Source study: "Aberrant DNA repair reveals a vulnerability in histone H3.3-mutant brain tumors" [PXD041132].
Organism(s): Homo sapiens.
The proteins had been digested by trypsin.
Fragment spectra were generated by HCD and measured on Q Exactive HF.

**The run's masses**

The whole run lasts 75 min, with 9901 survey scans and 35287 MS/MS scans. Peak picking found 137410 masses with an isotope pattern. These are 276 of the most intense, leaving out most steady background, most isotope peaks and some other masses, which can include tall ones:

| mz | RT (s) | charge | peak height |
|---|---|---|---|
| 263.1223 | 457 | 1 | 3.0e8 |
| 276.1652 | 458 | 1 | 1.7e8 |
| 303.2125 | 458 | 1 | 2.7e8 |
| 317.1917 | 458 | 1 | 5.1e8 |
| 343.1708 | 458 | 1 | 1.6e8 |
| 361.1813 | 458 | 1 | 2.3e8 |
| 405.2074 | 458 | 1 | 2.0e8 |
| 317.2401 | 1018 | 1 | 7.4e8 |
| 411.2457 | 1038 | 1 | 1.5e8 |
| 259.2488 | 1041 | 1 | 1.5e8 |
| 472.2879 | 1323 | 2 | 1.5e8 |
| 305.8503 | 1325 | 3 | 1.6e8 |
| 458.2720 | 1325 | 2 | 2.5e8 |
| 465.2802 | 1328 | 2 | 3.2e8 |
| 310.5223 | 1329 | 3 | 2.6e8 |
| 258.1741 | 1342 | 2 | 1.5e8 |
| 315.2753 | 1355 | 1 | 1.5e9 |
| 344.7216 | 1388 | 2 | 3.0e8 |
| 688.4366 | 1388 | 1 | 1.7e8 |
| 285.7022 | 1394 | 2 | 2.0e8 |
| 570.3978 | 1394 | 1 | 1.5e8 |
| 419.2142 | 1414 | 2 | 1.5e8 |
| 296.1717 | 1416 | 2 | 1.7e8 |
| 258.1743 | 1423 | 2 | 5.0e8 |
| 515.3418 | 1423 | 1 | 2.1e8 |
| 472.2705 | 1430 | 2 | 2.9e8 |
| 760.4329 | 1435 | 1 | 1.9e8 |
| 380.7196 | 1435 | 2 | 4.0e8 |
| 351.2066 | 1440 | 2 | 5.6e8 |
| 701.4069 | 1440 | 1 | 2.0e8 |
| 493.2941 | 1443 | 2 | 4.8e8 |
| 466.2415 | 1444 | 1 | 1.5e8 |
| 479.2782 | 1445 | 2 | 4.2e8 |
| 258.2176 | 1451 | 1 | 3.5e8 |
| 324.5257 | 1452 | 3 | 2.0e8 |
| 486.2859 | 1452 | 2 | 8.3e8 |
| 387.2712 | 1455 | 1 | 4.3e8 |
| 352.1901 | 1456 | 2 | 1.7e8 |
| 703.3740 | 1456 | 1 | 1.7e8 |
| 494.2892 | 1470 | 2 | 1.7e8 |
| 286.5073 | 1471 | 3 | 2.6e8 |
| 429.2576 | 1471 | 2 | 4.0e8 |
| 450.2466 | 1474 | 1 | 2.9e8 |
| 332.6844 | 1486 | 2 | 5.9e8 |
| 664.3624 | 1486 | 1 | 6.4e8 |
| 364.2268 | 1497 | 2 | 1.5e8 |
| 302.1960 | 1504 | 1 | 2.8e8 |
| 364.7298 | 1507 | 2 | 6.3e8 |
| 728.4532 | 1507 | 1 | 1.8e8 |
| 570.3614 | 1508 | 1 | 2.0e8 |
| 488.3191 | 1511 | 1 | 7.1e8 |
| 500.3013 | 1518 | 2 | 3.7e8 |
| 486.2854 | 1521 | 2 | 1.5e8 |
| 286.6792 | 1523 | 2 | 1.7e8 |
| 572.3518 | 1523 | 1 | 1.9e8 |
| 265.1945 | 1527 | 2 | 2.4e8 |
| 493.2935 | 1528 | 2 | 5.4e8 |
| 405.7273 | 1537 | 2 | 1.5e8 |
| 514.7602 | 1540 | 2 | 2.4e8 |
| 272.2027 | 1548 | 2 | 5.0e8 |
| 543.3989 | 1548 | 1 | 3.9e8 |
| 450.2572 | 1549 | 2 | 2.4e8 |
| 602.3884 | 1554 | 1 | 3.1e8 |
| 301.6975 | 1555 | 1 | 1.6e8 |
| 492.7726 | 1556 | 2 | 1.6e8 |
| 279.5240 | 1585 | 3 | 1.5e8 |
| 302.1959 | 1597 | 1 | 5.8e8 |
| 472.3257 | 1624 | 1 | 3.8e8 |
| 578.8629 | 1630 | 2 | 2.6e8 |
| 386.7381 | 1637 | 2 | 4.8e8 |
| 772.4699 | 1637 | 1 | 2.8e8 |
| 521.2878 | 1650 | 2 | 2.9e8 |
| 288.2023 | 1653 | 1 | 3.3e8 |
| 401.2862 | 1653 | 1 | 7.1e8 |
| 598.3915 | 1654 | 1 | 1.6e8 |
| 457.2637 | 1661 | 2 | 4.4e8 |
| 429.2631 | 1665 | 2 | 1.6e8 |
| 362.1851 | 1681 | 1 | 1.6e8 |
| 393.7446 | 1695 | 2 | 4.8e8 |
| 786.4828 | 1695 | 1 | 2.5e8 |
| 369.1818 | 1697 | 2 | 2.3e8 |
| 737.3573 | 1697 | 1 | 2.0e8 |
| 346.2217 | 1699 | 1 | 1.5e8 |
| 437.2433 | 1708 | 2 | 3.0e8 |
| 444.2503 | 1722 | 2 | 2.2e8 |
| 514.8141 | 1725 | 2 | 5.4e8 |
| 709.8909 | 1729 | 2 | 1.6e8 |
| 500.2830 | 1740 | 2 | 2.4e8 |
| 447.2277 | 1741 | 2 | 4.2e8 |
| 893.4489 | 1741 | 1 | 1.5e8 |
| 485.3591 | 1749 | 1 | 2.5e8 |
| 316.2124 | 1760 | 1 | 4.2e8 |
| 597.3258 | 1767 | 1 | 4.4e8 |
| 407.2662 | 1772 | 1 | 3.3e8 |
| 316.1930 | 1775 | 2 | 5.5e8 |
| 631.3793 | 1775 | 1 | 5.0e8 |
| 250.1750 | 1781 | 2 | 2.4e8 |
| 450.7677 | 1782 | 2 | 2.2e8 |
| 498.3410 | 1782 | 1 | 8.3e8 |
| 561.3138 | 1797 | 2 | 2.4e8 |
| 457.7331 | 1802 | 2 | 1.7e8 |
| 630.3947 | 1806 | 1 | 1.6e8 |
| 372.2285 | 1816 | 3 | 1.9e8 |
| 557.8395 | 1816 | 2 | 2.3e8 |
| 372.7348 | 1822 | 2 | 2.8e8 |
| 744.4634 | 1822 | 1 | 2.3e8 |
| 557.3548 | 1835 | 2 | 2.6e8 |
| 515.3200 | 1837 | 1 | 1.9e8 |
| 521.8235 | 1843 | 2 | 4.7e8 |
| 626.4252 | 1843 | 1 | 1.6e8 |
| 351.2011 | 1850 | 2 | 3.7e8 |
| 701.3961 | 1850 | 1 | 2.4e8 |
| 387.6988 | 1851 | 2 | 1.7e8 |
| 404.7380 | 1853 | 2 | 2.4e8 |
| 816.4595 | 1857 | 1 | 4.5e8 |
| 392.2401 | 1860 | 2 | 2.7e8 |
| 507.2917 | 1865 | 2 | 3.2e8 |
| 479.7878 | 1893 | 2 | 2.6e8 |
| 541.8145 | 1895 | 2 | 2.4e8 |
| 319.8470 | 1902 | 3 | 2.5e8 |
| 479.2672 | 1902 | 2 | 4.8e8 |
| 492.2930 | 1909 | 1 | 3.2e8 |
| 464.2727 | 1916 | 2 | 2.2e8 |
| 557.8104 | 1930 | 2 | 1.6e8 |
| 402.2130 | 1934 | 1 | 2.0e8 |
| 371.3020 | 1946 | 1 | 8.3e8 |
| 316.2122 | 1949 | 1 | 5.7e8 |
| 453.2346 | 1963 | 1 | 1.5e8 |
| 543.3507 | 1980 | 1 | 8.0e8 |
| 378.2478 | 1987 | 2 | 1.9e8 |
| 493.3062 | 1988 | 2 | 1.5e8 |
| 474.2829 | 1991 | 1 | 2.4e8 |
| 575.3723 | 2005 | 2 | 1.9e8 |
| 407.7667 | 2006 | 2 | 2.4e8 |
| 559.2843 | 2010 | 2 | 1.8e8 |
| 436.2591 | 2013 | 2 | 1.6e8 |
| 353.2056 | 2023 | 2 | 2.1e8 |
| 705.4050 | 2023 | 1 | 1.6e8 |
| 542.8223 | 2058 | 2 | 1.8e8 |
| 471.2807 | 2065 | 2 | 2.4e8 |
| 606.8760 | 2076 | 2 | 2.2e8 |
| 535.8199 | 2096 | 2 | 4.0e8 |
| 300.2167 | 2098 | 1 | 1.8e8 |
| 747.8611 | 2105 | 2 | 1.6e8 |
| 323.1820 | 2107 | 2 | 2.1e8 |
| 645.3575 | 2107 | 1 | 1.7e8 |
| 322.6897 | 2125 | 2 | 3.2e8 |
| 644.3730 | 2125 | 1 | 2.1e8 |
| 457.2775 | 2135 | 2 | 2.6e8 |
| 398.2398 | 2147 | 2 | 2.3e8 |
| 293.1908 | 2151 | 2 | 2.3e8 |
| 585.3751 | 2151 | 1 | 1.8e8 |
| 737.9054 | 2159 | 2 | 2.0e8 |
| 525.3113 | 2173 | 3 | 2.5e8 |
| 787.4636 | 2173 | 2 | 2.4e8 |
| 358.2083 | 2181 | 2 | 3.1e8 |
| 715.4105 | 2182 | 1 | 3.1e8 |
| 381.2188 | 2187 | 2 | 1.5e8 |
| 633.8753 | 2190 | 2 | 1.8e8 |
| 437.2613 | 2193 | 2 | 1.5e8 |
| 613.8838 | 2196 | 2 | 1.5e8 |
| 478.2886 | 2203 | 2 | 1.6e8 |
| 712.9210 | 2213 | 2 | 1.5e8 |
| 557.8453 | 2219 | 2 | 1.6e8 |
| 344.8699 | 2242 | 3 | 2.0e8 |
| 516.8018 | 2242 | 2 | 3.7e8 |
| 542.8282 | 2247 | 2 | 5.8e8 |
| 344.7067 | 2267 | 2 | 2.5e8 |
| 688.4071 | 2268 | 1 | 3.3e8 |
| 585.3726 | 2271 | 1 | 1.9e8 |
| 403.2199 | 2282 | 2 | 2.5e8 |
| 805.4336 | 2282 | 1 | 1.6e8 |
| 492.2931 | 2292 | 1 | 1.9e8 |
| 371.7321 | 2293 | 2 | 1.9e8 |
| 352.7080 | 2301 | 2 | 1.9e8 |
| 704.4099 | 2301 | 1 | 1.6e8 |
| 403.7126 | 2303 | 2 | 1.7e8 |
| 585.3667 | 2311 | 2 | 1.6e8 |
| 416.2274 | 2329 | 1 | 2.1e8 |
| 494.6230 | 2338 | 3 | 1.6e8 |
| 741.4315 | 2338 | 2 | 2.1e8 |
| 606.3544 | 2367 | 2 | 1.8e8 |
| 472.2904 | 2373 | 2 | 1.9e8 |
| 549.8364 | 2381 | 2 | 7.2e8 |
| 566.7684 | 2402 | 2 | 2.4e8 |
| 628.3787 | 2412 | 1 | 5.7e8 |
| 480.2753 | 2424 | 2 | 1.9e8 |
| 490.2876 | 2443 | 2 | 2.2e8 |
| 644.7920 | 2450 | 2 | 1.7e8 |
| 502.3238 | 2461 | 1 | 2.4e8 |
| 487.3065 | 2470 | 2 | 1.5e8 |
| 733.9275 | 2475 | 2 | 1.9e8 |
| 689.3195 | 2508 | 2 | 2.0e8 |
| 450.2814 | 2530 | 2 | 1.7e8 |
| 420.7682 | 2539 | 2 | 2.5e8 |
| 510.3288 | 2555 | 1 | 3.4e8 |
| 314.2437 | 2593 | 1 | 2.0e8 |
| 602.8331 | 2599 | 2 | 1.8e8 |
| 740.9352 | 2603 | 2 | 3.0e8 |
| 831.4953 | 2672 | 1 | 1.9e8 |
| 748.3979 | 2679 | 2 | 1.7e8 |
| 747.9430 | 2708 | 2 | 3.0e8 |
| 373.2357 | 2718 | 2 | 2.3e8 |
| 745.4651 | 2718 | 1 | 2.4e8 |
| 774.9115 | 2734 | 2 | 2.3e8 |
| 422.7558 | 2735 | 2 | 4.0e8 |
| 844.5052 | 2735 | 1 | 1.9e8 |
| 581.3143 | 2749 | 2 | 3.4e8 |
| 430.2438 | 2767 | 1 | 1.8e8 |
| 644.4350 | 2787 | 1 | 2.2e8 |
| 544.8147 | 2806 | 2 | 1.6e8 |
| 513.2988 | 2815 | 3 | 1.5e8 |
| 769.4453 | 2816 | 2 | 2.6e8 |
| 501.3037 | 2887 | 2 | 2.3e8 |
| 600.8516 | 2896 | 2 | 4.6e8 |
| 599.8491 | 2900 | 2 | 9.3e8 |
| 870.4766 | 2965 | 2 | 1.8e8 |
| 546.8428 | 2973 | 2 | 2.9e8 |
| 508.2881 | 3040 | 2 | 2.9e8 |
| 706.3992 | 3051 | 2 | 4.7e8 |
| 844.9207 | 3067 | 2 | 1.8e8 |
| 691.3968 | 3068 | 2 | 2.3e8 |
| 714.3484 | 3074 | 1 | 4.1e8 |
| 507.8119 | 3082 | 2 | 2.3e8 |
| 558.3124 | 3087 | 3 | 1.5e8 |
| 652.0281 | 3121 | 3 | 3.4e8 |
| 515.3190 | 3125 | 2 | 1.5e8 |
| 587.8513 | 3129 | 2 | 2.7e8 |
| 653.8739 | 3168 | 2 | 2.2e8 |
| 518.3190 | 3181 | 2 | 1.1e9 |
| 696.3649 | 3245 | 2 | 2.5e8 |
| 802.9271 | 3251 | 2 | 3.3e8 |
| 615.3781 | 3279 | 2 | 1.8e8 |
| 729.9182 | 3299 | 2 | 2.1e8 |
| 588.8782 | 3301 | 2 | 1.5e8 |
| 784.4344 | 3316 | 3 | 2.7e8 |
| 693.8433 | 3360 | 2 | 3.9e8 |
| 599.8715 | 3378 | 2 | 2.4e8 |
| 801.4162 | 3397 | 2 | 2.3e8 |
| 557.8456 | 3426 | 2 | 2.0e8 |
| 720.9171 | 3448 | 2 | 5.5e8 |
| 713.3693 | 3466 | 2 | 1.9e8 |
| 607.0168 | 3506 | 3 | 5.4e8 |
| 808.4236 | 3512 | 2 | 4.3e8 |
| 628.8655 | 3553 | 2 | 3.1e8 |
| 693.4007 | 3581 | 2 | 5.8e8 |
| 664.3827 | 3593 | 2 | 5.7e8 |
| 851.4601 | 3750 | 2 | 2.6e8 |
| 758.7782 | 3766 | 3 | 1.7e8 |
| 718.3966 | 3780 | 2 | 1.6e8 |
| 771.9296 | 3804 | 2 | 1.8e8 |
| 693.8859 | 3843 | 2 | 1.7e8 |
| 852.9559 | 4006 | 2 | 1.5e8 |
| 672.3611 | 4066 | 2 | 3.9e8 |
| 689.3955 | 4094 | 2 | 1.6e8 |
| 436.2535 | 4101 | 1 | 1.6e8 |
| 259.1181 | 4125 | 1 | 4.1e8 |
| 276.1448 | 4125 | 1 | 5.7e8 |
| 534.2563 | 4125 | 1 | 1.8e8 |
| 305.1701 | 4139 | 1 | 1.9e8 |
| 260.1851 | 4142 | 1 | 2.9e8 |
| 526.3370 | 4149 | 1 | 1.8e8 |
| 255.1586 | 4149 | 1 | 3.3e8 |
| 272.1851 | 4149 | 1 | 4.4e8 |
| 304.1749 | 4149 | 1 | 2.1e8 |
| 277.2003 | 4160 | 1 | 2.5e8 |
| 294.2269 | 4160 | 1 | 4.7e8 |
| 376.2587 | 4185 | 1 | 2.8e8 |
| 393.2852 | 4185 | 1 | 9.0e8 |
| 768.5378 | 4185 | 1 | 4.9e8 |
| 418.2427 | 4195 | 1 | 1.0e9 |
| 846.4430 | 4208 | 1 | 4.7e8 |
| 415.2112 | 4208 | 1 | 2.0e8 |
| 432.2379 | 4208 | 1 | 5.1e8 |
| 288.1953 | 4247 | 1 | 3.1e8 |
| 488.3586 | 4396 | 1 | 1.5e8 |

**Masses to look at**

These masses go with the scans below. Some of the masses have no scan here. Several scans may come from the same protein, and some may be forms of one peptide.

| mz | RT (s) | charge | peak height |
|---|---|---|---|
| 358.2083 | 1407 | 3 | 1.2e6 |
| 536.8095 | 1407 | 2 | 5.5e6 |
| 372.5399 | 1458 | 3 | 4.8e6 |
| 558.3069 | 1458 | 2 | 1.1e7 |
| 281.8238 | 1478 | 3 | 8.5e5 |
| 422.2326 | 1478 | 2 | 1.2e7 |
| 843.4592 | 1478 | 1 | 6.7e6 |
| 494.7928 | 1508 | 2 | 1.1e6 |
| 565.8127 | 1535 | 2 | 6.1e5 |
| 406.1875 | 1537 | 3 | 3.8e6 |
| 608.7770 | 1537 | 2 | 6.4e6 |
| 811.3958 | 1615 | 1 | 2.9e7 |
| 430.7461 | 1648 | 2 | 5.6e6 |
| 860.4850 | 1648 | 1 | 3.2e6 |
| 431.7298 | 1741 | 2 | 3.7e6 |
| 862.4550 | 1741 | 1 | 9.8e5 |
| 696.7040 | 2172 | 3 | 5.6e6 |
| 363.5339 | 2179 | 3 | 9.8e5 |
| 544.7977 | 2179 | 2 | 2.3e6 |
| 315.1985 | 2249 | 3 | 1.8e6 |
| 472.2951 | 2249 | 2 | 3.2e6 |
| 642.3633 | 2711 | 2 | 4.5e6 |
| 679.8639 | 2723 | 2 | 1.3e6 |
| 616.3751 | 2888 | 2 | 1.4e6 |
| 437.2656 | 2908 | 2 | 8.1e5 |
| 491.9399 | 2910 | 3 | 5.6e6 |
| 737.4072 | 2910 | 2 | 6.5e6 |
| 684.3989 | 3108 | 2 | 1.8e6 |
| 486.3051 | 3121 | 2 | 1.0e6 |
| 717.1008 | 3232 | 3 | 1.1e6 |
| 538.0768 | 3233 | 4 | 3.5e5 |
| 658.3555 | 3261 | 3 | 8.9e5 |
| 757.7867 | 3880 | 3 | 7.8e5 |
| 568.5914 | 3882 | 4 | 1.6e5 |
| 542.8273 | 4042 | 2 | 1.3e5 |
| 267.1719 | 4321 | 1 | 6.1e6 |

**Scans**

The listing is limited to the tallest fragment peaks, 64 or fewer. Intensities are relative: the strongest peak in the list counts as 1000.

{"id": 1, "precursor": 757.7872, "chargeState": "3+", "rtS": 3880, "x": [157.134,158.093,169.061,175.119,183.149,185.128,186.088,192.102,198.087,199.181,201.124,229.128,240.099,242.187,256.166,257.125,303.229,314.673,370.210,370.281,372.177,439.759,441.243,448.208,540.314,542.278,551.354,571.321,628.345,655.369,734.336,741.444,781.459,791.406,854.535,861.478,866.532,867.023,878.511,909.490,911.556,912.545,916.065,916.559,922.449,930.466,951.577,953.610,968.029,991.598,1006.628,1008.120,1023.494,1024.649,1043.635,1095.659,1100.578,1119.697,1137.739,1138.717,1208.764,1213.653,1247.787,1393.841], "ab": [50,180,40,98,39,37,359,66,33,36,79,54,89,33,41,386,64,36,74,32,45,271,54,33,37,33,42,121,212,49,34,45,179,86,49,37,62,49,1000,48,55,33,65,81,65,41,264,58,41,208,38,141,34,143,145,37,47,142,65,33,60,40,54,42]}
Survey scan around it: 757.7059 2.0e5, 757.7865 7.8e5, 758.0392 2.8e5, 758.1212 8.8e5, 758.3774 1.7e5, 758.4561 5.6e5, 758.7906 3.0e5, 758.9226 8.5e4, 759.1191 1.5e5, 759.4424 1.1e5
Fragment matches: 175.119 is y1; 571.321 is y5; 781.459 is y7; 878.511 is y8; 439.759 is y8(2+); 991.598 is y9; 1119.697 is y10; 1247.787 is y11; 866.532 is y15(2+); 916.065 is y16(2+); 951.577 is y17(2+); 1008.120 is y18(2+); 1043.635 is y19(2+); 186.088 is b2; 257.125 is b3; 370.210 is b4; 441.243 is b5; 540.314 is b6; 1393.841 is b13; 861.478 is y8-17; 169.061 is b2-17; 240.099 is b3-17; 158.093 is a2; 229.128 is a3; 157.134 is AI-28 internal; 185.128 is AI internal; 242.187 is LK internal; 256.166 is AAI internal; 370.281 is LKK internal; 372.177 is LEE internal; 916.559 is y16(2+) isotope
Peptide call: NAAIAVLEELKKLPPLPAVER (prob. 99%)
Protein: Double-stranded RNA-binding protein Staufen homolog 1 (STAU1, O95793)

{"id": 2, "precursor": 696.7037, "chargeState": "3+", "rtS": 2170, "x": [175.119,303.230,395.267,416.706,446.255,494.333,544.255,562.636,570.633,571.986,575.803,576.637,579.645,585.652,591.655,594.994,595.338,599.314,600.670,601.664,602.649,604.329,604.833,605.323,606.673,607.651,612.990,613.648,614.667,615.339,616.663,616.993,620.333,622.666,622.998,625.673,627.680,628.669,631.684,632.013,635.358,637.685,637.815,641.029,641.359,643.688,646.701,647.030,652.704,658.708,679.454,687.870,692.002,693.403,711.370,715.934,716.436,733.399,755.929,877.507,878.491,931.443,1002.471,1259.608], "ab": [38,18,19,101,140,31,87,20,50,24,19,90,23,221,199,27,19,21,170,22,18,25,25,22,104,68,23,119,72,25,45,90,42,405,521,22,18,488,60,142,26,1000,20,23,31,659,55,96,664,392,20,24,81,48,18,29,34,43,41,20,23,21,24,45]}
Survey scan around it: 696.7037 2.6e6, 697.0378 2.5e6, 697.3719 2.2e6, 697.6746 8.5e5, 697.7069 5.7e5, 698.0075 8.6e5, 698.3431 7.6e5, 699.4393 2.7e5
Fragment matches: no assignments
Peptide call: not identified

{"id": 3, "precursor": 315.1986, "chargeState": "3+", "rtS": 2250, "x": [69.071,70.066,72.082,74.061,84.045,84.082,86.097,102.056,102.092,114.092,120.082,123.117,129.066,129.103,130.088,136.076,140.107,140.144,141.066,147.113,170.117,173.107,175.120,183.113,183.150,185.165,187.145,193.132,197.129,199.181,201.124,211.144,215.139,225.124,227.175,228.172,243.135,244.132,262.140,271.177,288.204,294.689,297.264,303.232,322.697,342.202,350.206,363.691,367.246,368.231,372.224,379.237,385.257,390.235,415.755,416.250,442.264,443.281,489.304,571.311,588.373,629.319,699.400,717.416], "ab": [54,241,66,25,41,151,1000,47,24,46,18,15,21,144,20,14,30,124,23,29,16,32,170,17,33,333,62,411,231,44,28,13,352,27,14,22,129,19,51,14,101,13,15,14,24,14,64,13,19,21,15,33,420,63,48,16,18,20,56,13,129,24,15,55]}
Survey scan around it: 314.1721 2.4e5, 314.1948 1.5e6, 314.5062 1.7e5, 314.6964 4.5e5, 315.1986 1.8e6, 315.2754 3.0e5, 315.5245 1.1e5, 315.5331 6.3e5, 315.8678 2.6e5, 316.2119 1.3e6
Fragment matches: 147.113 is y1; 74.061 is y1(2+); 262.140 is y2; 390.235 is y3; 489.304 is y4; 588.373 is y5; 294.689 is y5(2+); 717.416 is y6; 415.755 is y7(2+); 227.175 is b2; 129.103 is y1-18; 130.088 is y1-17; 244.132 is y2-18; 372.224 is y3-18; 699.400 is y6-18; 350.206 is y6-18(2+); 199.181 is a2; 342.202 is LEV internal; 442.264 is VVKD internal; 72.082 is imm. V; 84.045 is imm. E-18; 84.082 is imm. K-17; 86.097 is imm. L/I; 102.056 is imm. E
Peptide call: ILEVVKDK (prob. 99%)
Protein: Cytochrome c oxidase subunit 5A, mitochondrial (COX5A, P20674)

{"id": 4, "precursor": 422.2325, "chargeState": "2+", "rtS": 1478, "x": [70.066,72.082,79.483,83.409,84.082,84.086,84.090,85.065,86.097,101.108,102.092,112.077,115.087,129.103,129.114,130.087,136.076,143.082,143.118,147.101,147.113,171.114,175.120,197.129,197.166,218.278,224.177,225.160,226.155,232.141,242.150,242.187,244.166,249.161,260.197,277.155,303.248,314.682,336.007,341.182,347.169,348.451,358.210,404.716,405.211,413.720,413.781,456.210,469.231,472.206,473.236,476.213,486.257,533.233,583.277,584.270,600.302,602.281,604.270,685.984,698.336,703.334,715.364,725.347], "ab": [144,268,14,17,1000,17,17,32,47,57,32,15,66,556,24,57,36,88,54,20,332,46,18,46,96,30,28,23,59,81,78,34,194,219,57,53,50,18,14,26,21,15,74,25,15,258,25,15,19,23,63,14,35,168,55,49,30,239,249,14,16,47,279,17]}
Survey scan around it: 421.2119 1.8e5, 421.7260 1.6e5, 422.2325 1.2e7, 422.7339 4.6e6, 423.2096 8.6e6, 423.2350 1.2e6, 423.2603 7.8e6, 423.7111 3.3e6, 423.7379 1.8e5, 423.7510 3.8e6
Fragment matches: 147.113 is y1; 244.166 is y2; 358.210 is y3; 473.236 is y4; 602.281 is y5; 715.364 is y6; 242.187 is b2; 486.257 is b4; 600.302 is b5; 129.103 is y1-18; 130.087 is y1-17; 226.155 is y2-18; 341.182 is y3-17; 456.210 is y4-17; 584.270 is y5-18; 698.336 is y6-17; 224.177 is b2-18; 225.160 is b2-17; 469.231 is b4-17; 583.277 is b5-17; 101.108 is a1; 413.720 is parent-17(2+); 472.206 is LEDN internal; 70.066 is imm. P; 84.082 is imm. K-17; 86.097 is imm. L/I
Peptide call: KLEDNPK (prob. 99%)
Protein: Elongation factor 1-alpha 2 (EEF1A2, Q05639)
Likely also present: AAVAGEDGR, charge 2, m/z 423.21; its peaks: 143.082 is b2; 175.120 is y1; 232.141 is y2; 242.150 is b3; 347.169 is y3; 476.213 is y4; 533.233 is y5; 604.270 is y6; 703.334 is y7

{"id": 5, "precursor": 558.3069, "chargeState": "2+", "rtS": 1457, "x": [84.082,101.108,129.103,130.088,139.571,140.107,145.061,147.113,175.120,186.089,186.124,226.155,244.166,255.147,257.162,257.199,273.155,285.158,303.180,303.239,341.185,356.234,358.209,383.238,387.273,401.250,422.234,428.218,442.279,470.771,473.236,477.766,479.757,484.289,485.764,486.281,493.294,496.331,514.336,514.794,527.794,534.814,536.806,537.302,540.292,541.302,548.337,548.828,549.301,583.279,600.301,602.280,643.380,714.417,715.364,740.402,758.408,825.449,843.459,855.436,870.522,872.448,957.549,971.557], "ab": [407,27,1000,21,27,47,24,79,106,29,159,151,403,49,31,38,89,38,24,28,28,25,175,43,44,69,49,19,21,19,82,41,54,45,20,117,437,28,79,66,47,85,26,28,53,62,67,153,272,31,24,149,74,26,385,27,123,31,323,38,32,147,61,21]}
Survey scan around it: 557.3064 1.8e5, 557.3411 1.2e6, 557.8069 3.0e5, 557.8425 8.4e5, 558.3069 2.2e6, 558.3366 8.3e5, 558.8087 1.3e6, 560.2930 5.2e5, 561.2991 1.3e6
Against scan 4, this peptide measures about 272.15 Da heavier. Shared peaks include that scan's y1, y2, y3, y4, y5 and y6. Moved by the same mass: that scan's b2 to 514.336 (b5 here), b4 to 758.408 (b7 here), b5 to 872.448 (b8 here).
Fragment matches: 147.113 is y1; 244.166 is y2; 358.209 is y3; 473.236 is y4; 602.280 is y5; 715.364 is y6; 843.459 is y7; 422.234 is y7(2+); 971.557 is y8; 486.281 is y8(2+); 514.794 is y9(2+); 145.061 is b2; 273.155 is b3; 401.250 is b4; 514.336 is b5; 643.380 is b6; 758.408 is b7; 872.448 is b8; 129.103 is y1-18; 130.088 is y1-17; 226.155 is y2-18; 341.185 is y3-17; 825.449 is y7-18; 477.766 is y8-17(2+); 255.147 is b3-18; 383.238 is b4-18; 496.331 is b5-18; 740.402 is b7-18; 428.218 is b8-17(2+); 549.301 is parent-18(2+); 186.124 is GK internal; 257.199 is KK internal; 84.082 is imm. K-17; 101.108 is imm. K
Peptide call: SGKKLEDNPK (prob. 99%)
Protein: Elongation factor 1-alpha 2 (EEF1A2, Q05639)

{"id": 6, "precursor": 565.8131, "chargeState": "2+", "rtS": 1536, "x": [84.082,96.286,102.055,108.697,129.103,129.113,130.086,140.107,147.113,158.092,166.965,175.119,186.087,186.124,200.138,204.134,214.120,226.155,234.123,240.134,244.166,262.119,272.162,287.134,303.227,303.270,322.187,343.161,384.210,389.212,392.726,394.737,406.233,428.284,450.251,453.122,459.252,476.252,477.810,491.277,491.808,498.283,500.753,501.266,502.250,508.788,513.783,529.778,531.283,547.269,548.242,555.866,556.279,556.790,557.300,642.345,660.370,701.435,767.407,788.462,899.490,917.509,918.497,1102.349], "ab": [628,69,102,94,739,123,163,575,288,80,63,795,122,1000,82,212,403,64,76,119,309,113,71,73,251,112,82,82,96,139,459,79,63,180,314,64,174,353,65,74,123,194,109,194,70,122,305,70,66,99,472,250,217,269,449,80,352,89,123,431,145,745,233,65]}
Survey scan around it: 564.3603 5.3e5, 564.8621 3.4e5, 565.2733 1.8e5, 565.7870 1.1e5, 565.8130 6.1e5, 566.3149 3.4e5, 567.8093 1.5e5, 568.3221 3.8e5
Fragment matches: 147.113 is y1; 204.134 is y2; 389.212 is y5; 476.252 is y6; 660.370 is y7; 788.462 is y8; 394.737 is y8(2+); 917.509 is y9; 459.252 is y9(2+); 508.788 is y10(2+); 214.120 is b2; 343.161 is b3; 129.103 is y1-18; 130.086 is y1-17; 642.345 is y7-18; 899.490 is y9-18; 450.251 is y9-18(2+); 186.124 is a2; 557.300 is parent-17(2+); 186.087 is GGA internal; 84.082 is imm. K-17; 102.055 is imm. E
Peptide call: NVEKK[Propionyl]SGGAGK (prob. 90%)
Protein: Elongation factor 1-alpha 2 (EEF1A2, Q05639)

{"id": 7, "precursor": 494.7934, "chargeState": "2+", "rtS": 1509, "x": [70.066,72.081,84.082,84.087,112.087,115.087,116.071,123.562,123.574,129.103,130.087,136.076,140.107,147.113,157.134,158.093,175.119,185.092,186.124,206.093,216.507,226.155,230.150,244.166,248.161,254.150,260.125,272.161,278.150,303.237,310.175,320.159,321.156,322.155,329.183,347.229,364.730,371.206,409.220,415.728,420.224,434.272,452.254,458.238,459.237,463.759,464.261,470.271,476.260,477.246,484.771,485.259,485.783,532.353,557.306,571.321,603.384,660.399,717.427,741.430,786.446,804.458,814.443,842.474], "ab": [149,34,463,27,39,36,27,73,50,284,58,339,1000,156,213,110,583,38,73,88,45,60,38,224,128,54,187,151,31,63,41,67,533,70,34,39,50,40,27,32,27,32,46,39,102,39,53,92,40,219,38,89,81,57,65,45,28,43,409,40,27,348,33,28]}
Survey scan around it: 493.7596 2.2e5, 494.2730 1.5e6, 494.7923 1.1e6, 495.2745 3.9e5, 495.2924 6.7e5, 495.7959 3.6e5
Fragment matches: 147.113 is y1; 248.161 is y2; 347.229 is y3; 603.384 is y6; 660.399 is y7; 717.427 is y8; 804.458 is y9; 272.161 is b2; 329.183 is b3; 741.430 is b8; 842.474 is b9; 129.103 is y1-18; 130.087 is y1-17; 230.150 is y2-18; 786.446 is y9-18; 254.150 is b2-18; 157.134 is a1; 244.166 is a2; 485.783 is parent-18(2+); 72.081 is imm. V; 84.082 is imm. K-17
Peptide call: K[Propionyl]SGGAGKVTK (prob. 90%)
Protein: Elongation factor 1-alpha 2 (EEF1A2, Q05639)

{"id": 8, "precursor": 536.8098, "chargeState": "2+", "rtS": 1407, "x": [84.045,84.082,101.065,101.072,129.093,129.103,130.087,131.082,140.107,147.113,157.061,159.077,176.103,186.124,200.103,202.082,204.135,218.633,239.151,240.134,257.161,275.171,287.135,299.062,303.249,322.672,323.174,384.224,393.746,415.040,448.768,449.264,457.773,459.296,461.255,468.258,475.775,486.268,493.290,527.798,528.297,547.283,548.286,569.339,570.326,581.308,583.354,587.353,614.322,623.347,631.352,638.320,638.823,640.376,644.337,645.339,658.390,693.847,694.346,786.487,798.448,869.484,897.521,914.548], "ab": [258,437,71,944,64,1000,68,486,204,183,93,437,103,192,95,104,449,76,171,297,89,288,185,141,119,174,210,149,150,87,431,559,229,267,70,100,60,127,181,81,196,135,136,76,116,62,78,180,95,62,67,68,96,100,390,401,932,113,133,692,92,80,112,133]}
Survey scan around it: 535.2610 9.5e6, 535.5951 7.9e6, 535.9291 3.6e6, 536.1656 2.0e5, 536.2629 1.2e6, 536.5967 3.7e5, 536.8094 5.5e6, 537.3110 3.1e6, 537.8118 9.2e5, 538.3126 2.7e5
Fragment matches: 147.113 is y1; 204.135 is y2; 275.171 is y3; 459.296 is y4; 587.353 is y5; 658.390 is y6; 786.487 is y7; 393.746 is y7(2+); 914.548 is y8; 457.773 is y8(2+); 493.290 is y9(2+); 159.077 is b2; 287.135 is b3; 486.268 is b5; 614.322 is b6; 798.448 is b7; 869.484 is b8; 129.103 is y1-18; 130.087 is y1-17; 186.124 is y2-18; 257.161 is y3-18; 570.326 is y5-17; 897.521 is y8-17; 449.264 is y8-17(2+); 468.258 is b5-18; 131.082 is a2; 527.798 is parent-18(2+); 528.297 is parent-17(2+); 200.103 is AQ internal; 384.224 is AQK[Propionyl] internal; 84.045 is imm. Q-17; 84.082 is imm. K-17; 101.072 is imm. Q
Peptide call: SAQKAQK[Propionyl]AGK (prob. 90%)
Protein: Elongation factor 1-alpha 2 (EEF1A2, Q05639)

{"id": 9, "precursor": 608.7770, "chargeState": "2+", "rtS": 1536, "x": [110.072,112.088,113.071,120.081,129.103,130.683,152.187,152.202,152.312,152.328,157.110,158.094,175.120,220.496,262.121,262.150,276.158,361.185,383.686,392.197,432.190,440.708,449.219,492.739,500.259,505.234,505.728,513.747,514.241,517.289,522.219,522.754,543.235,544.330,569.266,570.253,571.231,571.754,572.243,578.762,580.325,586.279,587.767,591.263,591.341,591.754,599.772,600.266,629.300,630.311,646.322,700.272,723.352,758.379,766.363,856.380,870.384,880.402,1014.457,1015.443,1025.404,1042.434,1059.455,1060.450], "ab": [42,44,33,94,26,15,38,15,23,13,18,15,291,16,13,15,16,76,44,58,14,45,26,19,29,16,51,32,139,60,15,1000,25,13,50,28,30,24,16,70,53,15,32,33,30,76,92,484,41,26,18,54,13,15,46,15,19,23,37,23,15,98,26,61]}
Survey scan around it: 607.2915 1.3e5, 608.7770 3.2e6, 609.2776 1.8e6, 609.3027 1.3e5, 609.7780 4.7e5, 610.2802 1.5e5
Fragment matches: 175.120 is y1; 361.185 is y3; 517.289 is y4; 646.322 is y5; 392.197 is y6(2+); 449.219 is y7(2+); 522.754 is y8(2+); 571.231 is b5; 700.272 is b6; 856.380 is b7; 1042.434 is b9; 157.110 is y1-18; 158.094 is y1-17; 500.259 is y4-17; 629.300 is y5-17; 766.363 is y6-17; 383.686 is y6-17(2+); 880.402 is y7-17; 440.708 is y7-17(2+); 513.747 is y8-18(2+); 514.241 is y8-17(2+); 571.754 is y9-17(2+); 1025.404 is b9-17; 543.235 is a5; 599.772 is parent-18(2+); 600.266 is parent-17(2+); 262.121 is FN internal; 110.072 is imm. H; 112.088 is imm. R-17; 120.081 is imm. F
Peptide call: GDFNHERGER (prob. 99%)
Protein: Sodium/potassium-transporting ATPase subunit beta-1 (ATP1B1, P05026)

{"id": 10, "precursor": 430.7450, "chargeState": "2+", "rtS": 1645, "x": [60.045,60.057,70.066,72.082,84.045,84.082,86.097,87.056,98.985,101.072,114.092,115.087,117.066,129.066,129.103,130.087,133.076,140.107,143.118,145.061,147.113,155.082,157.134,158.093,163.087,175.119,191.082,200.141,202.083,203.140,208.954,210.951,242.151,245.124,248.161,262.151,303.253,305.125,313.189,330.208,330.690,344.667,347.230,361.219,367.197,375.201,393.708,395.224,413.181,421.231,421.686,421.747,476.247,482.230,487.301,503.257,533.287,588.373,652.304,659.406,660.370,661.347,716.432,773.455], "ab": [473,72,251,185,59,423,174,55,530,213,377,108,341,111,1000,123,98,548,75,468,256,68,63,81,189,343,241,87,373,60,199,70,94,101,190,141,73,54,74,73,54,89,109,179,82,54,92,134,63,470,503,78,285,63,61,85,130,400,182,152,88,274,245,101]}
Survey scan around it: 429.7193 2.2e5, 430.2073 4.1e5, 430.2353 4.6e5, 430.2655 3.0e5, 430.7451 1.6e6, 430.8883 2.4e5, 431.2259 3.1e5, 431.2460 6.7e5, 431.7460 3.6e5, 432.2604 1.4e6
Compared with scan 7, this peptide measures about 128.10 Da lighter. Shared peaks include scan 7's y1, y2 and y3.
Fragment matches: 147.113 is y1; 248.161 is y2; 347.230 is y3; 588.373 is y5; 659.406 is y6; 330.208 is y6(2+); 716.432 is y7; 773.455 is y8; 145.061 is b2; 202.083 is b3; 129.103 is y1-18; 130.087 is y1-17; 60.045 is a1; 117.066 is a2; 313.189 is AGK[Propionyl] internal; 72.082 is imm. V; 84.082 is imm. K-17
Peptide call: SGGAGK[Propionyl]VTK (prob. 90%)
Protein: Elongation factor 1-alpha 2 (EEF1A2, Q05639)

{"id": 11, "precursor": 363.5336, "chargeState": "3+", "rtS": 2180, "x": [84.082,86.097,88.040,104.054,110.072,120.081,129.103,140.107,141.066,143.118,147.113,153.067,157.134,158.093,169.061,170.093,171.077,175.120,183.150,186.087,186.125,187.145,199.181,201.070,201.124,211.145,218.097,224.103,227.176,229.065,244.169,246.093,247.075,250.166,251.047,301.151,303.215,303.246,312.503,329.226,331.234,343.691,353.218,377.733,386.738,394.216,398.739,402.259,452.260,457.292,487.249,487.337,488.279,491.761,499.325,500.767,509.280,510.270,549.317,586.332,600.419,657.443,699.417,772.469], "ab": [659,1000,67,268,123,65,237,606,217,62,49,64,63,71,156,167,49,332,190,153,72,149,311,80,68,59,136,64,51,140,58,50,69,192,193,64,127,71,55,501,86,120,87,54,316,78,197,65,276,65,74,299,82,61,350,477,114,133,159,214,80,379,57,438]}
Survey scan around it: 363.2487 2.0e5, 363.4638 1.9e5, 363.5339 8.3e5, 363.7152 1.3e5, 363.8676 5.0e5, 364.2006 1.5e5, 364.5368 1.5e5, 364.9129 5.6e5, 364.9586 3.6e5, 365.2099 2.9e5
Fragment matches: 175.120 is y1; 303.215 is y2; 487.337 is y3; 244.169 is y3(2+); 600.419 is y4; 657.443 is y5; 329.226 is y5(2+); 772.469 is y6; 386.738 is y6(2+); 452.260 is y7(2+); 509.280 is y8(2+); 186.087 is b2; 377.733 is y6-18(2+); 500.767 is y8-17(2+); 169.061 is b2-17; 158.093 is a2; 218.097 is NM-28 internal; 246.093 is NM internal; 247.075 is MD internal; 84.082 is imm. K-17; 86.097 is imm. L/I; 88.040 is imm. D; 104.054 is imm. M
Peptide call: ANMDGLK[Propionyl]KR (prob. 90%)
Protein: Signal recognition particle 14 kDa protein (SRP14, P37108)

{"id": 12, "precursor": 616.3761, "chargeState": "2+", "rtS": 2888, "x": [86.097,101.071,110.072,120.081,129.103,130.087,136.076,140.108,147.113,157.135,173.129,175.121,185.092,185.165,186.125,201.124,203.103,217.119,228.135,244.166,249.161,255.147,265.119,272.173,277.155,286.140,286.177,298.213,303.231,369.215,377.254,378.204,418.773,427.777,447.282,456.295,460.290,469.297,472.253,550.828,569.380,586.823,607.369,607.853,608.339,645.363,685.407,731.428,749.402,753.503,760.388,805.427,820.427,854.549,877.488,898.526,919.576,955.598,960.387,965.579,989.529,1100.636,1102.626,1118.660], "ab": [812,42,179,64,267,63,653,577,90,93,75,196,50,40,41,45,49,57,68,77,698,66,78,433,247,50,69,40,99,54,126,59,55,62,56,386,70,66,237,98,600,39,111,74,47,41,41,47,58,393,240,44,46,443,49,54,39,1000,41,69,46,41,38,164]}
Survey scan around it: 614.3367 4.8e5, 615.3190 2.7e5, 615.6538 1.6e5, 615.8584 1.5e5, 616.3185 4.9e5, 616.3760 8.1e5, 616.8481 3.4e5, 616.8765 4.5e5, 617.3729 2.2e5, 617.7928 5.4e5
Fragment matches: 175.121 is y1; 272.173 is y2; 456.295 is y3; 569.380 is y4; 753.503 is y5; 377.254 is y5(2+); 854.549 is y6; 427.777 is y6(2+); 955.598 is y7; 1118.660 is y8; 277.155 is b2; 378.204 is b3; 255.147 is y2-17; 418.773 is y6-18(2+); 469.297 is y7-18(2+); 550.828 is y8-18(2+); 645.363 is b5-18; 249.161 is a2; 607.369 is parent-18(2+); 185.092 is TT-18 internal; 203.103 is TT internal; 265.119 is YT internal; 286.177 is TK[Propionyl] internal; 298.213 is K[Propionyl]I internal; 86.097 is imm. L/I; 136.076 is imm. Y
Peptide call: IYTTK[Propionyl]IK[Propionyl]PR (prob. 90%)
Protein: Neuroblast differentiation-associated protein AHNAK (AHNAK, Q09666)

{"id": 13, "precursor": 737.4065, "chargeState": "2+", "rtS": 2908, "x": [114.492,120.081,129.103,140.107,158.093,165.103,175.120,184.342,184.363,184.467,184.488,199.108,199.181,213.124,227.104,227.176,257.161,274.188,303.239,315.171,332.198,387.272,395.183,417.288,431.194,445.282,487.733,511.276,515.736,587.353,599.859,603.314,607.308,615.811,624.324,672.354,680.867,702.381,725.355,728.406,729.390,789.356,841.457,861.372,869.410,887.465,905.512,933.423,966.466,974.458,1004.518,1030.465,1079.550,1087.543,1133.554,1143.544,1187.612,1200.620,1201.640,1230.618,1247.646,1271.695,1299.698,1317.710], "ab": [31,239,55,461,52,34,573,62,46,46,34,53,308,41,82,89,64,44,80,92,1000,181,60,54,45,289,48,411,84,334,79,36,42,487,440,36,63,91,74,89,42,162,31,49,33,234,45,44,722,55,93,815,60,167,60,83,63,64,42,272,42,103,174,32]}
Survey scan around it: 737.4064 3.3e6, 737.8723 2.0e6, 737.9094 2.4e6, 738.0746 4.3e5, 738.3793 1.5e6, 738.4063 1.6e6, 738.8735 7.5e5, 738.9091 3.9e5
Fragment matches: 175.120 is y1; 274.188 is y2; 387.272 is y3; 587.353 is y5; 702.381 is y6; 511.276 is y8(2+); 1247.646 is y10; 624.324 is y10(2+); 680.867 is y11(2+); 227.176 is b2; 887.465 is b7; 1087.543 is b9; 1200.620 is b10; 1299.698 is b11; 158.093 is y1-17; 257.161 is y2-17; 841.457 is y7-17; 1004.518 is y8-17; 1133.554 is y9-17; 1230.618 is y10-17; 615.811 is y10-17(2+); 672.354 is y11-17(2+); 199.181 is a2; 1271.695 is a11; 728.406 is parent-18(2+); 199.108 is PE-28 internal; 227.104 is PE internal
Peptide call: LLPEYRDAEIVR (prob. 99%)
Protein: MYG1 exonuclease (MYG1, Q9HB07)

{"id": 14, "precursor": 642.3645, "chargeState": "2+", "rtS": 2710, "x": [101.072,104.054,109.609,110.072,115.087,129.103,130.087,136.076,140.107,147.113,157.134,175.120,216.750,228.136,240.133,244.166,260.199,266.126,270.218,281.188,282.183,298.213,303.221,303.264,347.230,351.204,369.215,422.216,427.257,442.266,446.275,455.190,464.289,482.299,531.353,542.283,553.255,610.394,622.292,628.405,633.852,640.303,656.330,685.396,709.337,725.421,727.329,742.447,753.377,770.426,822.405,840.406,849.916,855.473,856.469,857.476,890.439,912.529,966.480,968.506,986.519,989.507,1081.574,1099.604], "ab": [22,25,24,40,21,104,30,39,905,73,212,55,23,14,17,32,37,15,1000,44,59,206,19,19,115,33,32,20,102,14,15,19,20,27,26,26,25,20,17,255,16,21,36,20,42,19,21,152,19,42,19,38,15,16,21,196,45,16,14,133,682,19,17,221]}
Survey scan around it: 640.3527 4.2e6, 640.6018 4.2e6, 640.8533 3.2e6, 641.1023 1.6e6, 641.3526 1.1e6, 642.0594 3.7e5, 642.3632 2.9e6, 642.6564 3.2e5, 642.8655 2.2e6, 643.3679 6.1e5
Fragment matches: 147.113 is y1; 260.199 is y2; 347.230 is y3; 531.353 is y4; 628.405 is y5; 742.447 is y6; 857.476 is y7; 986.519 is y8; 1099.604 is y9; 298.213 is b2; 427.257 is b3; 542.283 is b4; 656.330 is b5; 753.377 is b6; 129.103 is y1-18; 130.087 is y1-17; 610.394 is y5-18; 725.421 is y6-17; 968.506 is y8-18; 281.188 is b2-17; 157.134 is a1; 270.218 is a2; 633.852 is parent-17(2+); 282.183 is PK[Propionyl] internal; 351.204 is PK[Propionyl]S-18 internal; 369.215 is PK[Propionyl]S internal; 482.299 is PK[Propionyl]SL internal
Peptide call: K[Propionyl]LEDNPK[Propionyl]SLK (prob. 90%)
Protein: Elongation factor 1-alpha 2 (EEF1A2, Q05639)

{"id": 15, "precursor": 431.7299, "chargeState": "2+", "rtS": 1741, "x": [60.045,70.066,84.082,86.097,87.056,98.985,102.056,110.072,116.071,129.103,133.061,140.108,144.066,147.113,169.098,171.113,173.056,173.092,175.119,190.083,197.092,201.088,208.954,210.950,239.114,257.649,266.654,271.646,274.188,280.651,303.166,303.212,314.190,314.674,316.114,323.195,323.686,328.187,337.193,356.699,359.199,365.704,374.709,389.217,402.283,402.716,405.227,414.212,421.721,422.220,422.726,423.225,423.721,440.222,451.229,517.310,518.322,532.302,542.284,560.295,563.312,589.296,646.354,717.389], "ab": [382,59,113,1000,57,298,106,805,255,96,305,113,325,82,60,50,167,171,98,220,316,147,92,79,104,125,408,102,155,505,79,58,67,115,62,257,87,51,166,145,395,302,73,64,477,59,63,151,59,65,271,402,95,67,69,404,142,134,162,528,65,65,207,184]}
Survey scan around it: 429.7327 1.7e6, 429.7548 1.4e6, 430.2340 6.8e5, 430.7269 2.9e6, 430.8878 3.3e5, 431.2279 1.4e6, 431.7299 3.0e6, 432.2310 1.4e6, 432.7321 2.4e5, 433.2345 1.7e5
Fragment matches: 133.061 is y1; 190.083 is y2; 303.166 is y3; 440.222 is y4; 239.114 is b2; 560.295 is b4; 280.651 is b4(2+); 337.193 is b5(2+); 365.704 is b6(2+); 173.056 is y2-17; 405.227 is b3-18; 542.284 is b4-18; 271.646 is b4-18(2+); 328.187 is b5-18(2+); 356.699 is b6-18(2+); 532.302 is a4; 422.726 is parent-18(2+); 171.113 is LG internal; 86.097 is imm. L/I; 87.056 is imm. N; 110.072 is imm. H
Peptide call: HTK[Propionyl]HLGN (prob. 90%)
Protein: Acyl-coenzyme A thioesterase 13 (ACOT13, Q9NPJ3)

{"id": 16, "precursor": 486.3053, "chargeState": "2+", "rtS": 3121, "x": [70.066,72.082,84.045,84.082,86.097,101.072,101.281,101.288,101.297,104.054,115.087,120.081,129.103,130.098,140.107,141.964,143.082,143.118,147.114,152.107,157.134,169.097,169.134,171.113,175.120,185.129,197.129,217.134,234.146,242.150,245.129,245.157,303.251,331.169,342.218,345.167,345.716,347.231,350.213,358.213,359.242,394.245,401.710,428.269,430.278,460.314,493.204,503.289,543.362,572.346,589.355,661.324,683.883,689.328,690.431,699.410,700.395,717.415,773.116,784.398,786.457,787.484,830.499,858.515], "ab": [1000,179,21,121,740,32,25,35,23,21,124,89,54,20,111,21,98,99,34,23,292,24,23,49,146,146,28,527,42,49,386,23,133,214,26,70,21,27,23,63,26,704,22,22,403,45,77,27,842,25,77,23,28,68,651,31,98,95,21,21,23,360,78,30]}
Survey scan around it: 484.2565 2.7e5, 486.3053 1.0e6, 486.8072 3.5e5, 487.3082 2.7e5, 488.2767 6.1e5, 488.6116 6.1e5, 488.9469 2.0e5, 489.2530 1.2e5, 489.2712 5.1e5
Fragment matches: 175.120 is y1; 359.242 is y2; 430.278 is y3; 543.362 is y4; 690.431 is y5; 345.716 is y5(2+); 787.484 is y6; 394.245 is y6(2+); 858.515 is y7; 185.129 is b2; 342.218 is y2-17; 157.134 is a2; 169.097 is AP internal; 217.134 is PF-28 internal; 245.129 is PF internal; 358.213 is PFI internal; 70.066 is imm. P; 86.097 is imm. L/I; 120.081 is imm. F
Peptide call: LAPFIAK[Propionyl]R (prob. 90%)
Protein: Ferrochelatase, mitochondrial (FECH, P22830)

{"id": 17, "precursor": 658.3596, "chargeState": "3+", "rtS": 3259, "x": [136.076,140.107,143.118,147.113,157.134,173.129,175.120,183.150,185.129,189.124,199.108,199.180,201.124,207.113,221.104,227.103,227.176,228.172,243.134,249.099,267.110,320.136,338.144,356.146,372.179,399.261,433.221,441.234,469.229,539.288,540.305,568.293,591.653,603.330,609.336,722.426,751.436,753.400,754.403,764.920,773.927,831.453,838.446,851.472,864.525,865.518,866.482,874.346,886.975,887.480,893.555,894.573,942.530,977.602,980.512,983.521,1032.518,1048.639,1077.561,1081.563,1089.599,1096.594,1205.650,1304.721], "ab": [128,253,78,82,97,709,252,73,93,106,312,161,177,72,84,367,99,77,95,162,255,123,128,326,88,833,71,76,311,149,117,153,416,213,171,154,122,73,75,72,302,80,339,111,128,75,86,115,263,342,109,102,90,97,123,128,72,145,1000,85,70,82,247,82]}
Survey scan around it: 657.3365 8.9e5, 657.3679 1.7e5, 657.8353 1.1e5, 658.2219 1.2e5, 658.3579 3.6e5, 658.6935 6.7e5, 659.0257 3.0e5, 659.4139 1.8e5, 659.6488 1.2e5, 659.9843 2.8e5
Fragment matches: 175.120 is y1; 609.336 is y4; 722.426 is y5; 851.472 is y6; 980.512 is y7; 1077.561 is y8; 539.288 is y8(2+); 1205.650 is y9; 603.330 is y9(2+); 1304.721 is y10; 773.927 is y12(2+); 838.446 is y13(2+); 886.975 is y14(2+); 591.653 is y14(3+); 201.124 is b2; 764.920 is y12-18(2+); 173.129 is a2; 356.146 is PEE internal; 372.179 is EEL internal; 469.229 is PEEL internal; 136.076 is imm. Y; 887.480 is y14(2+) isotope
Peptide call: TVPEELVKPEELSK[Propionyl]YR (prob. 80%) / another sequence or form (prob. 20%)
Protein: Pre-mRNA-processing factor 19 (PRPF19, Q9UMS4), if the peptide is right

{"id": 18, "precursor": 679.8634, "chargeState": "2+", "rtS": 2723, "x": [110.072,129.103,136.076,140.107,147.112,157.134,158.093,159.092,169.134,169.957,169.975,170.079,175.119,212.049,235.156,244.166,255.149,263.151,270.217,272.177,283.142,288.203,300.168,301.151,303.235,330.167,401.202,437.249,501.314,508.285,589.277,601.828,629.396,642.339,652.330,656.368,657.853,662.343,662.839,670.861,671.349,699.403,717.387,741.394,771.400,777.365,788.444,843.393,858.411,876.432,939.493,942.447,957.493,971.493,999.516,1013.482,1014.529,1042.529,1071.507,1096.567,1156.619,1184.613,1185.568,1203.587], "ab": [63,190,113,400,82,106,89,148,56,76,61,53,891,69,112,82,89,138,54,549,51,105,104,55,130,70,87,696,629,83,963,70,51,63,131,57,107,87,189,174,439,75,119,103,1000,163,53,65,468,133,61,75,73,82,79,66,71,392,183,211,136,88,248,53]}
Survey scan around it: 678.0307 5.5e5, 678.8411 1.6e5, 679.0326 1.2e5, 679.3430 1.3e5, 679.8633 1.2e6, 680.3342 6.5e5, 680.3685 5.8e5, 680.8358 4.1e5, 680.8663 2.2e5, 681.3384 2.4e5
Fragment matches: 175.119 is y1; 288.203 is y2; 501.314 is y4; 717.387 is y6; 437.249 is y7(2+); 300.168 is b2; 642.339 is b5; 858.411 is b7; 957.493 is b8; 1071.507 is b9; 1184.613 is b10; 158.093 is y1-17; 971.493 is y8-17; 1042.529 is y9-17; 272.177 is a2; 1156.619 is a10; 670.861 is parent-18(2+); 671.349 is parent-17(2+); 159.092 is imm. W
Peptide call: WIADRTDVNIR (prob. 99%)
Protein: Dolichyl-diphosphooligosaccharide--protein glycosyltransferase subunit MAGT1 (MAGT1, Q9H0U3)

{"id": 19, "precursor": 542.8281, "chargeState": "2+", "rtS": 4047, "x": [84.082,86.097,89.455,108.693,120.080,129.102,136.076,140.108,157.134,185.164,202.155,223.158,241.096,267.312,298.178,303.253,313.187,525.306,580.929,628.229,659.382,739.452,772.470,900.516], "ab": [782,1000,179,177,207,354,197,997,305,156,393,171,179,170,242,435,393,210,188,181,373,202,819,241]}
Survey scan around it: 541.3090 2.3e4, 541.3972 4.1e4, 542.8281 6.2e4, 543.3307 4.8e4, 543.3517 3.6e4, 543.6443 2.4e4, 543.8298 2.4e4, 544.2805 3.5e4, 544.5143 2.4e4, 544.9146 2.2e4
Fragment matches: 659.382 is y5; 772.470 is y6; 900.516 is y7; 313.187 is b3; 129.102 is y1-18; 157.134 is a2; 84.082 is imm. K-17; 86.097 is imm. L/I
Peptide call: LAQIQQAK[Carbamidomethyl]K (prob. 35%) / another sequence or form (prob. 65%)
Protein: Double-stranded RNA-binding protein Staufen homolog 1 (STAU1, O95793) (or a close relative), if the peptide is right

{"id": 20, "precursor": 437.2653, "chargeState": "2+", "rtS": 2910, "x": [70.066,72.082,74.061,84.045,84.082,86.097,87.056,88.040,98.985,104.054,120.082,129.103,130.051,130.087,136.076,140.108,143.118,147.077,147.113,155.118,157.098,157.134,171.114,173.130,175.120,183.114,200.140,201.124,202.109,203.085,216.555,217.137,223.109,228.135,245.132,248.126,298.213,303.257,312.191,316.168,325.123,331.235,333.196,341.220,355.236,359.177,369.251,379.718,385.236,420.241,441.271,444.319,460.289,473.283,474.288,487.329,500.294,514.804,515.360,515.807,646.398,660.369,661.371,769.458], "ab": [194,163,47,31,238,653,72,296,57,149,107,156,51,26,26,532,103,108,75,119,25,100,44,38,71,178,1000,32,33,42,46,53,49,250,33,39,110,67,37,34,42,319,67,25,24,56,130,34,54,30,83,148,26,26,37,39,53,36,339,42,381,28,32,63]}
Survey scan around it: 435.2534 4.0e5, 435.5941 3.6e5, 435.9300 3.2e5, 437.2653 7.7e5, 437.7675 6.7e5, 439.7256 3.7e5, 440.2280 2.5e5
Fragment matches: 147.113 is y1; 331.235 is y2; 444.319 is y3; 515.360 is y4; 646.398 is y5; 228.135 is b2; 359.177 is b3; 129.103 is y1-18; 130.087 is y1-17; 87.056 is a1; 200.140 is a2; 203.085 is MA internal; 217.137 is LM-28 internal; 245.132 is LM internal; 298.213 is LK[Propionyl] internal; 316.168 is LMA internal; 369.251 is ALK[Propionyl] internal; 500.294 is MALK[Propionyl] internal; 84.082 is imm. K-17; 86.097 is imm. L/I; 104.054 is imm. M
Peptide call: NLMALK[Propionyl]K (prob. 90%)
Protein: Palmitoyl-protein thioesterase 1 (PPT1, P50897)

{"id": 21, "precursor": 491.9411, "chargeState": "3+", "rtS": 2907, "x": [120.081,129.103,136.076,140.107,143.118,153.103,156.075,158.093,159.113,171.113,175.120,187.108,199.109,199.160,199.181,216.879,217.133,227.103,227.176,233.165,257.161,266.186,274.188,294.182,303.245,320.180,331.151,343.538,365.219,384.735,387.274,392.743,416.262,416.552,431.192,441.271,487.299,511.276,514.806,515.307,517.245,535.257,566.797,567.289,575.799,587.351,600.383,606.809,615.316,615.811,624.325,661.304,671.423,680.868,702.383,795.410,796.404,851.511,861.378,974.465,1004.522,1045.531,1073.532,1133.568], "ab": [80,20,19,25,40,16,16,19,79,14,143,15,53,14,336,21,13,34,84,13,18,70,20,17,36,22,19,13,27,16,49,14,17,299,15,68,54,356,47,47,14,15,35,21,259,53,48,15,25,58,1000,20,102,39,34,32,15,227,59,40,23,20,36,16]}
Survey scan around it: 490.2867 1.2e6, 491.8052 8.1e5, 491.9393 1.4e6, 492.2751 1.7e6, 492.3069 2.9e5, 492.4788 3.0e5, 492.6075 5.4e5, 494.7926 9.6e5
Same neutral mass as scan 13, at another charge and at about the same time. Shared peaks include scan 13's y1, y2, y3, y5, y6, y8(2+), y10(2+) and y11(2+).
Fragment matches: 175.120 is y1; 274.188 is y2; 387.274 is y3; 587.351 is y5; 294.182 is y5(2+); 702.383 is y6; 511.276 is y8(2+); 575.799 is y9(2+); 624.325 is y10(2+); 416.552 is y10(3+); 680.868 is y11(2+); 227.176 is b2; 158.093 is y1-17; 257.161 is y2-17; 1004.522 is y8-17; 1133.568 is y9-17; 566.797 is y9-18(2+); 567.289 is y9-17(2+); 615.316 is y10-18(2+); 615.811 is y10-17(2+); 199.181 is a2; 199.109 is PE-28 internal; 227.103 is PE internal; 136.076 is imm. Y
Peptide call: LLPEYRDAEIVR (prob. 99%)
Protein: MYG1 exonuclease (MYG1, Q9HB07)

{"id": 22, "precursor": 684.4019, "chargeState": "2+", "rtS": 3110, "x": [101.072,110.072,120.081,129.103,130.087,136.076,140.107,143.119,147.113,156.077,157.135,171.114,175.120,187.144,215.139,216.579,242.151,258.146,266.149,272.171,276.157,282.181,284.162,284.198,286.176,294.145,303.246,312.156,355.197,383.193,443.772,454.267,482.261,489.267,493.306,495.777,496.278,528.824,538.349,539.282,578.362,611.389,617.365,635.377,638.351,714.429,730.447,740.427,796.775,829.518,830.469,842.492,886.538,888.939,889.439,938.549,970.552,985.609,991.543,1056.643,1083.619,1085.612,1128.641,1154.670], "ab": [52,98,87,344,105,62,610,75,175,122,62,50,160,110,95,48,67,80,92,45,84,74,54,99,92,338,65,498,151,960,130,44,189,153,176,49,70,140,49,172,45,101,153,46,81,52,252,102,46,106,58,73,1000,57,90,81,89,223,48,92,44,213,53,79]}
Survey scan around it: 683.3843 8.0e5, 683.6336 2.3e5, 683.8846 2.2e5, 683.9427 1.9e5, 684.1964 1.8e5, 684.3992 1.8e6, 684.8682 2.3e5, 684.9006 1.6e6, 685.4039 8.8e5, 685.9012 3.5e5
Fragment matches: 147.113 is y1; 276.157 is y2; 489.267 is y4; 617.365 is y5; 730.447 is y6; 829.518 is y7; 886.538 is y8; 443.772 is y8(2+); 985.609 is y9; 493.306 is y9(2+); 1056.643 is y10; 528.824 is y10(2+); 578.362 is y11(2+); 312.156 is b3; 383.193 is b4; 482.261 is b5; 539.282 is b6; 638.351 is b7; 129.103 is y1-18; 130.087 is y1-17; 258.146 is y2-18; 294.145 is b3-18; 284.162 is a3; 355.197 is a4; 454.267 is a5; 143.119 is VA-28 internal; 171.114 is VA internal; 101.072 is imm. Q
Peptide call: [Gln->pyro-Glu]-QTVAVGVIKNVEK (prob. 99%)
Protein: Elongation factor 1-alpha 2 (EEF1A2, Q05639)

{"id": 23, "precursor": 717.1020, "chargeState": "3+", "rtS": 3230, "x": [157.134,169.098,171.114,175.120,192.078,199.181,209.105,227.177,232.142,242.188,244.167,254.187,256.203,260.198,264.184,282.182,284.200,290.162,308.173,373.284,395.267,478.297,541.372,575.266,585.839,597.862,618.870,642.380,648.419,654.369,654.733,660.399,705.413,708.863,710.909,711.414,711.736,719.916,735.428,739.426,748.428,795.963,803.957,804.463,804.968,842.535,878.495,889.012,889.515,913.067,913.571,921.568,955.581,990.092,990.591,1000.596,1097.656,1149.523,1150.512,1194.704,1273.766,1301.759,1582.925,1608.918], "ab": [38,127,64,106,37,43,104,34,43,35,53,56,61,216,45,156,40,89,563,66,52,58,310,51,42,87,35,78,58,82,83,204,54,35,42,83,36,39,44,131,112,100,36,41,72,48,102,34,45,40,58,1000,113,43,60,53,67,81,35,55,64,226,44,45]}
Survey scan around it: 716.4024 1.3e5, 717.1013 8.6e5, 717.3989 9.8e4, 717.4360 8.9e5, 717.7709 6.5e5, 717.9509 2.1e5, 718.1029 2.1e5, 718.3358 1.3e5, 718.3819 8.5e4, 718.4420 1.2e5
Fragment matches: 260.198 is y2; 373.284 is y3; 541.372 is y5; 842.535 is y8; 913.571 is y9; 1000.596 is y10; 1097.656 is y11; 1194.704 is y12; 597.862 is y12(2+); 921.568 is y17(2+); 990.092 is y18(2+); 660.399 is y18(3+); 171.114 is b2; 308.173 is b3; 955.581 is b8; 478.297 is b8(2+); 618.870 is b11(2+); 748.428 is b14(2+); 1608.918 is b15; 804.968 is b15(2+); 889.012 is b17(2+); 242.188 is y2-18; 913.067 is y17-17(2+); 290.162 is b3-18; 739.426 is b14-18(2+); 795.963 is b15-18(2+); 711.414 is parent-17(3+); 169.098 is PA internal; 199.181 is IL-28 internal; 209.105 is AH internal; 227.177 is IL internal; 254.187 is PK[Propionyl]-28 internal; 282.182 is PK[Propionyl] internal; 395.267 is IPAI internal; 648.419 is PIRPK[Propionyl] internal; 889.515 is b17(2+) isotope; 990.591 is y18(2+) isotope
Peptide call: VAHPIRPK[Propionyl]PPSATSIPAILK (prob. 85%) / another sequence or form (prob. 15%)
Protein: Pre-mRNA-processing factor 19 (PRPF19, Q9UMS4)

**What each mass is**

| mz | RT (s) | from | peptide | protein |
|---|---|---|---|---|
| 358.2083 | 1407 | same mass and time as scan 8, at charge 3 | SAQKAQK[Propionyl]AGK | EEF1A2 |
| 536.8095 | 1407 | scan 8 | SAQKAQK[Propionyl]AGK | EEF1A2 |
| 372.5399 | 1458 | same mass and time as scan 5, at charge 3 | SGKKLEDNPK | EEF1A2 |
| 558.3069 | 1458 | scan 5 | SGKKLEDNPK | EEF1A2 |
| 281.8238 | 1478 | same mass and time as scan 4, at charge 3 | KLEDNPK | EEF1A2 |
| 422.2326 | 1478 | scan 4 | KLEDNPK | EEF1A2 |
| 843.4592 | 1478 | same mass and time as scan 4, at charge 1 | KLEDNPK | EEF1A2 |
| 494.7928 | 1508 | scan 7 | K[Propionyl]SGGAGKVTK | EEF1A2 |
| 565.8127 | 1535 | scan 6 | NVEKK[Propionyl]SGGAGK | EEF1A2 |
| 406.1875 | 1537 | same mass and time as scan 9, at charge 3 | GDFNHERGER | ATP1B1 |
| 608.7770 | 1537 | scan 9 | GDFNHERGER | ATP1B1 |
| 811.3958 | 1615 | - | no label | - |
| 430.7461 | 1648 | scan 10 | SGGAGK[Propionyl]VTK | EEF1A2 |
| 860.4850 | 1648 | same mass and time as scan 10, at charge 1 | SGGAGK[Propionyl]VTK | EEF1A2 |
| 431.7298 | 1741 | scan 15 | HTK[Propionyl]HLGN | ACOT13 |
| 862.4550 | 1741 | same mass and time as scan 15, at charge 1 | HTK[Propionyl]HLGN | ACOT13 |
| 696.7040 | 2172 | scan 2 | no label | - |
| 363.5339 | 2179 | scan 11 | ANMDGLK[Propionyl]KR | SRP14 |
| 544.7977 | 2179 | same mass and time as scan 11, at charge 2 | ANMDGLK[Propionyl]KR | SRP14 |
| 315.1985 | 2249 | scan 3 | ILEVVKDK | COX5A |
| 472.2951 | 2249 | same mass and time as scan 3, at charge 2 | ILEVVKDK | COX5A |
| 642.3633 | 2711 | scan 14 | K[Propionyl]LEDNPK[Propionyl]SLK | EEF1A2 |
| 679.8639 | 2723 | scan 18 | WIADRTDVNIR | MAGT1 |
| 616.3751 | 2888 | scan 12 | IYTTK[Propionyl]IK[Propionyl]PR | AHNAK |
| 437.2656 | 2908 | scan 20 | NLMALK[Propionyl]K | PPT1 |
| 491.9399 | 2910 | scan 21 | LLPEYRDAEIVR | MYG1 |
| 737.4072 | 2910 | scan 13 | LLPEYRDAEIVR | MYG1 |
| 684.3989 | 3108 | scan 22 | [Gln->pyro-Glu]-QTVAVGVIKNVEK | EEF1A2 |
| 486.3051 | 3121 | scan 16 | LAPFIAK[Propionyl]R | FECH |
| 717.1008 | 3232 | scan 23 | VAHPIRPK[Propionyl]PPSATSIPAILK | PRPF19 |
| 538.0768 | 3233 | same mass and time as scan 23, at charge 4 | VAHPIRPK[Propionyl]PPSATSIPAILK | PRPF19 |
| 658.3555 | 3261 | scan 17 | TVPEELVKPEELSK[Propionyl]YR (uncertain) | PRPF19, if the peptide is right |
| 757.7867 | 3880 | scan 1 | NAAIAVLEELKKLPPLPAVER | STAU1 |
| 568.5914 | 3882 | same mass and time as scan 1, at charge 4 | NAAIAVLEELKKLPPLPAVER | STAU1 |
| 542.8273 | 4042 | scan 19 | LAQIQQAK[Carbamidomethyl]K (only a guess) | STAU1 (or a close relative), if the peptide is right |
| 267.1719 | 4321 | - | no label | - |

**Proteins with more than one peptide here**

- Scans 4, 5, 6, 7, 8, 10, 14 and 22: 8 peptides of Elongation factor 1-alpha 2 (EEF1A2, Q05639). These scans cover residues 383-395 and 431-463 of its 463 residues.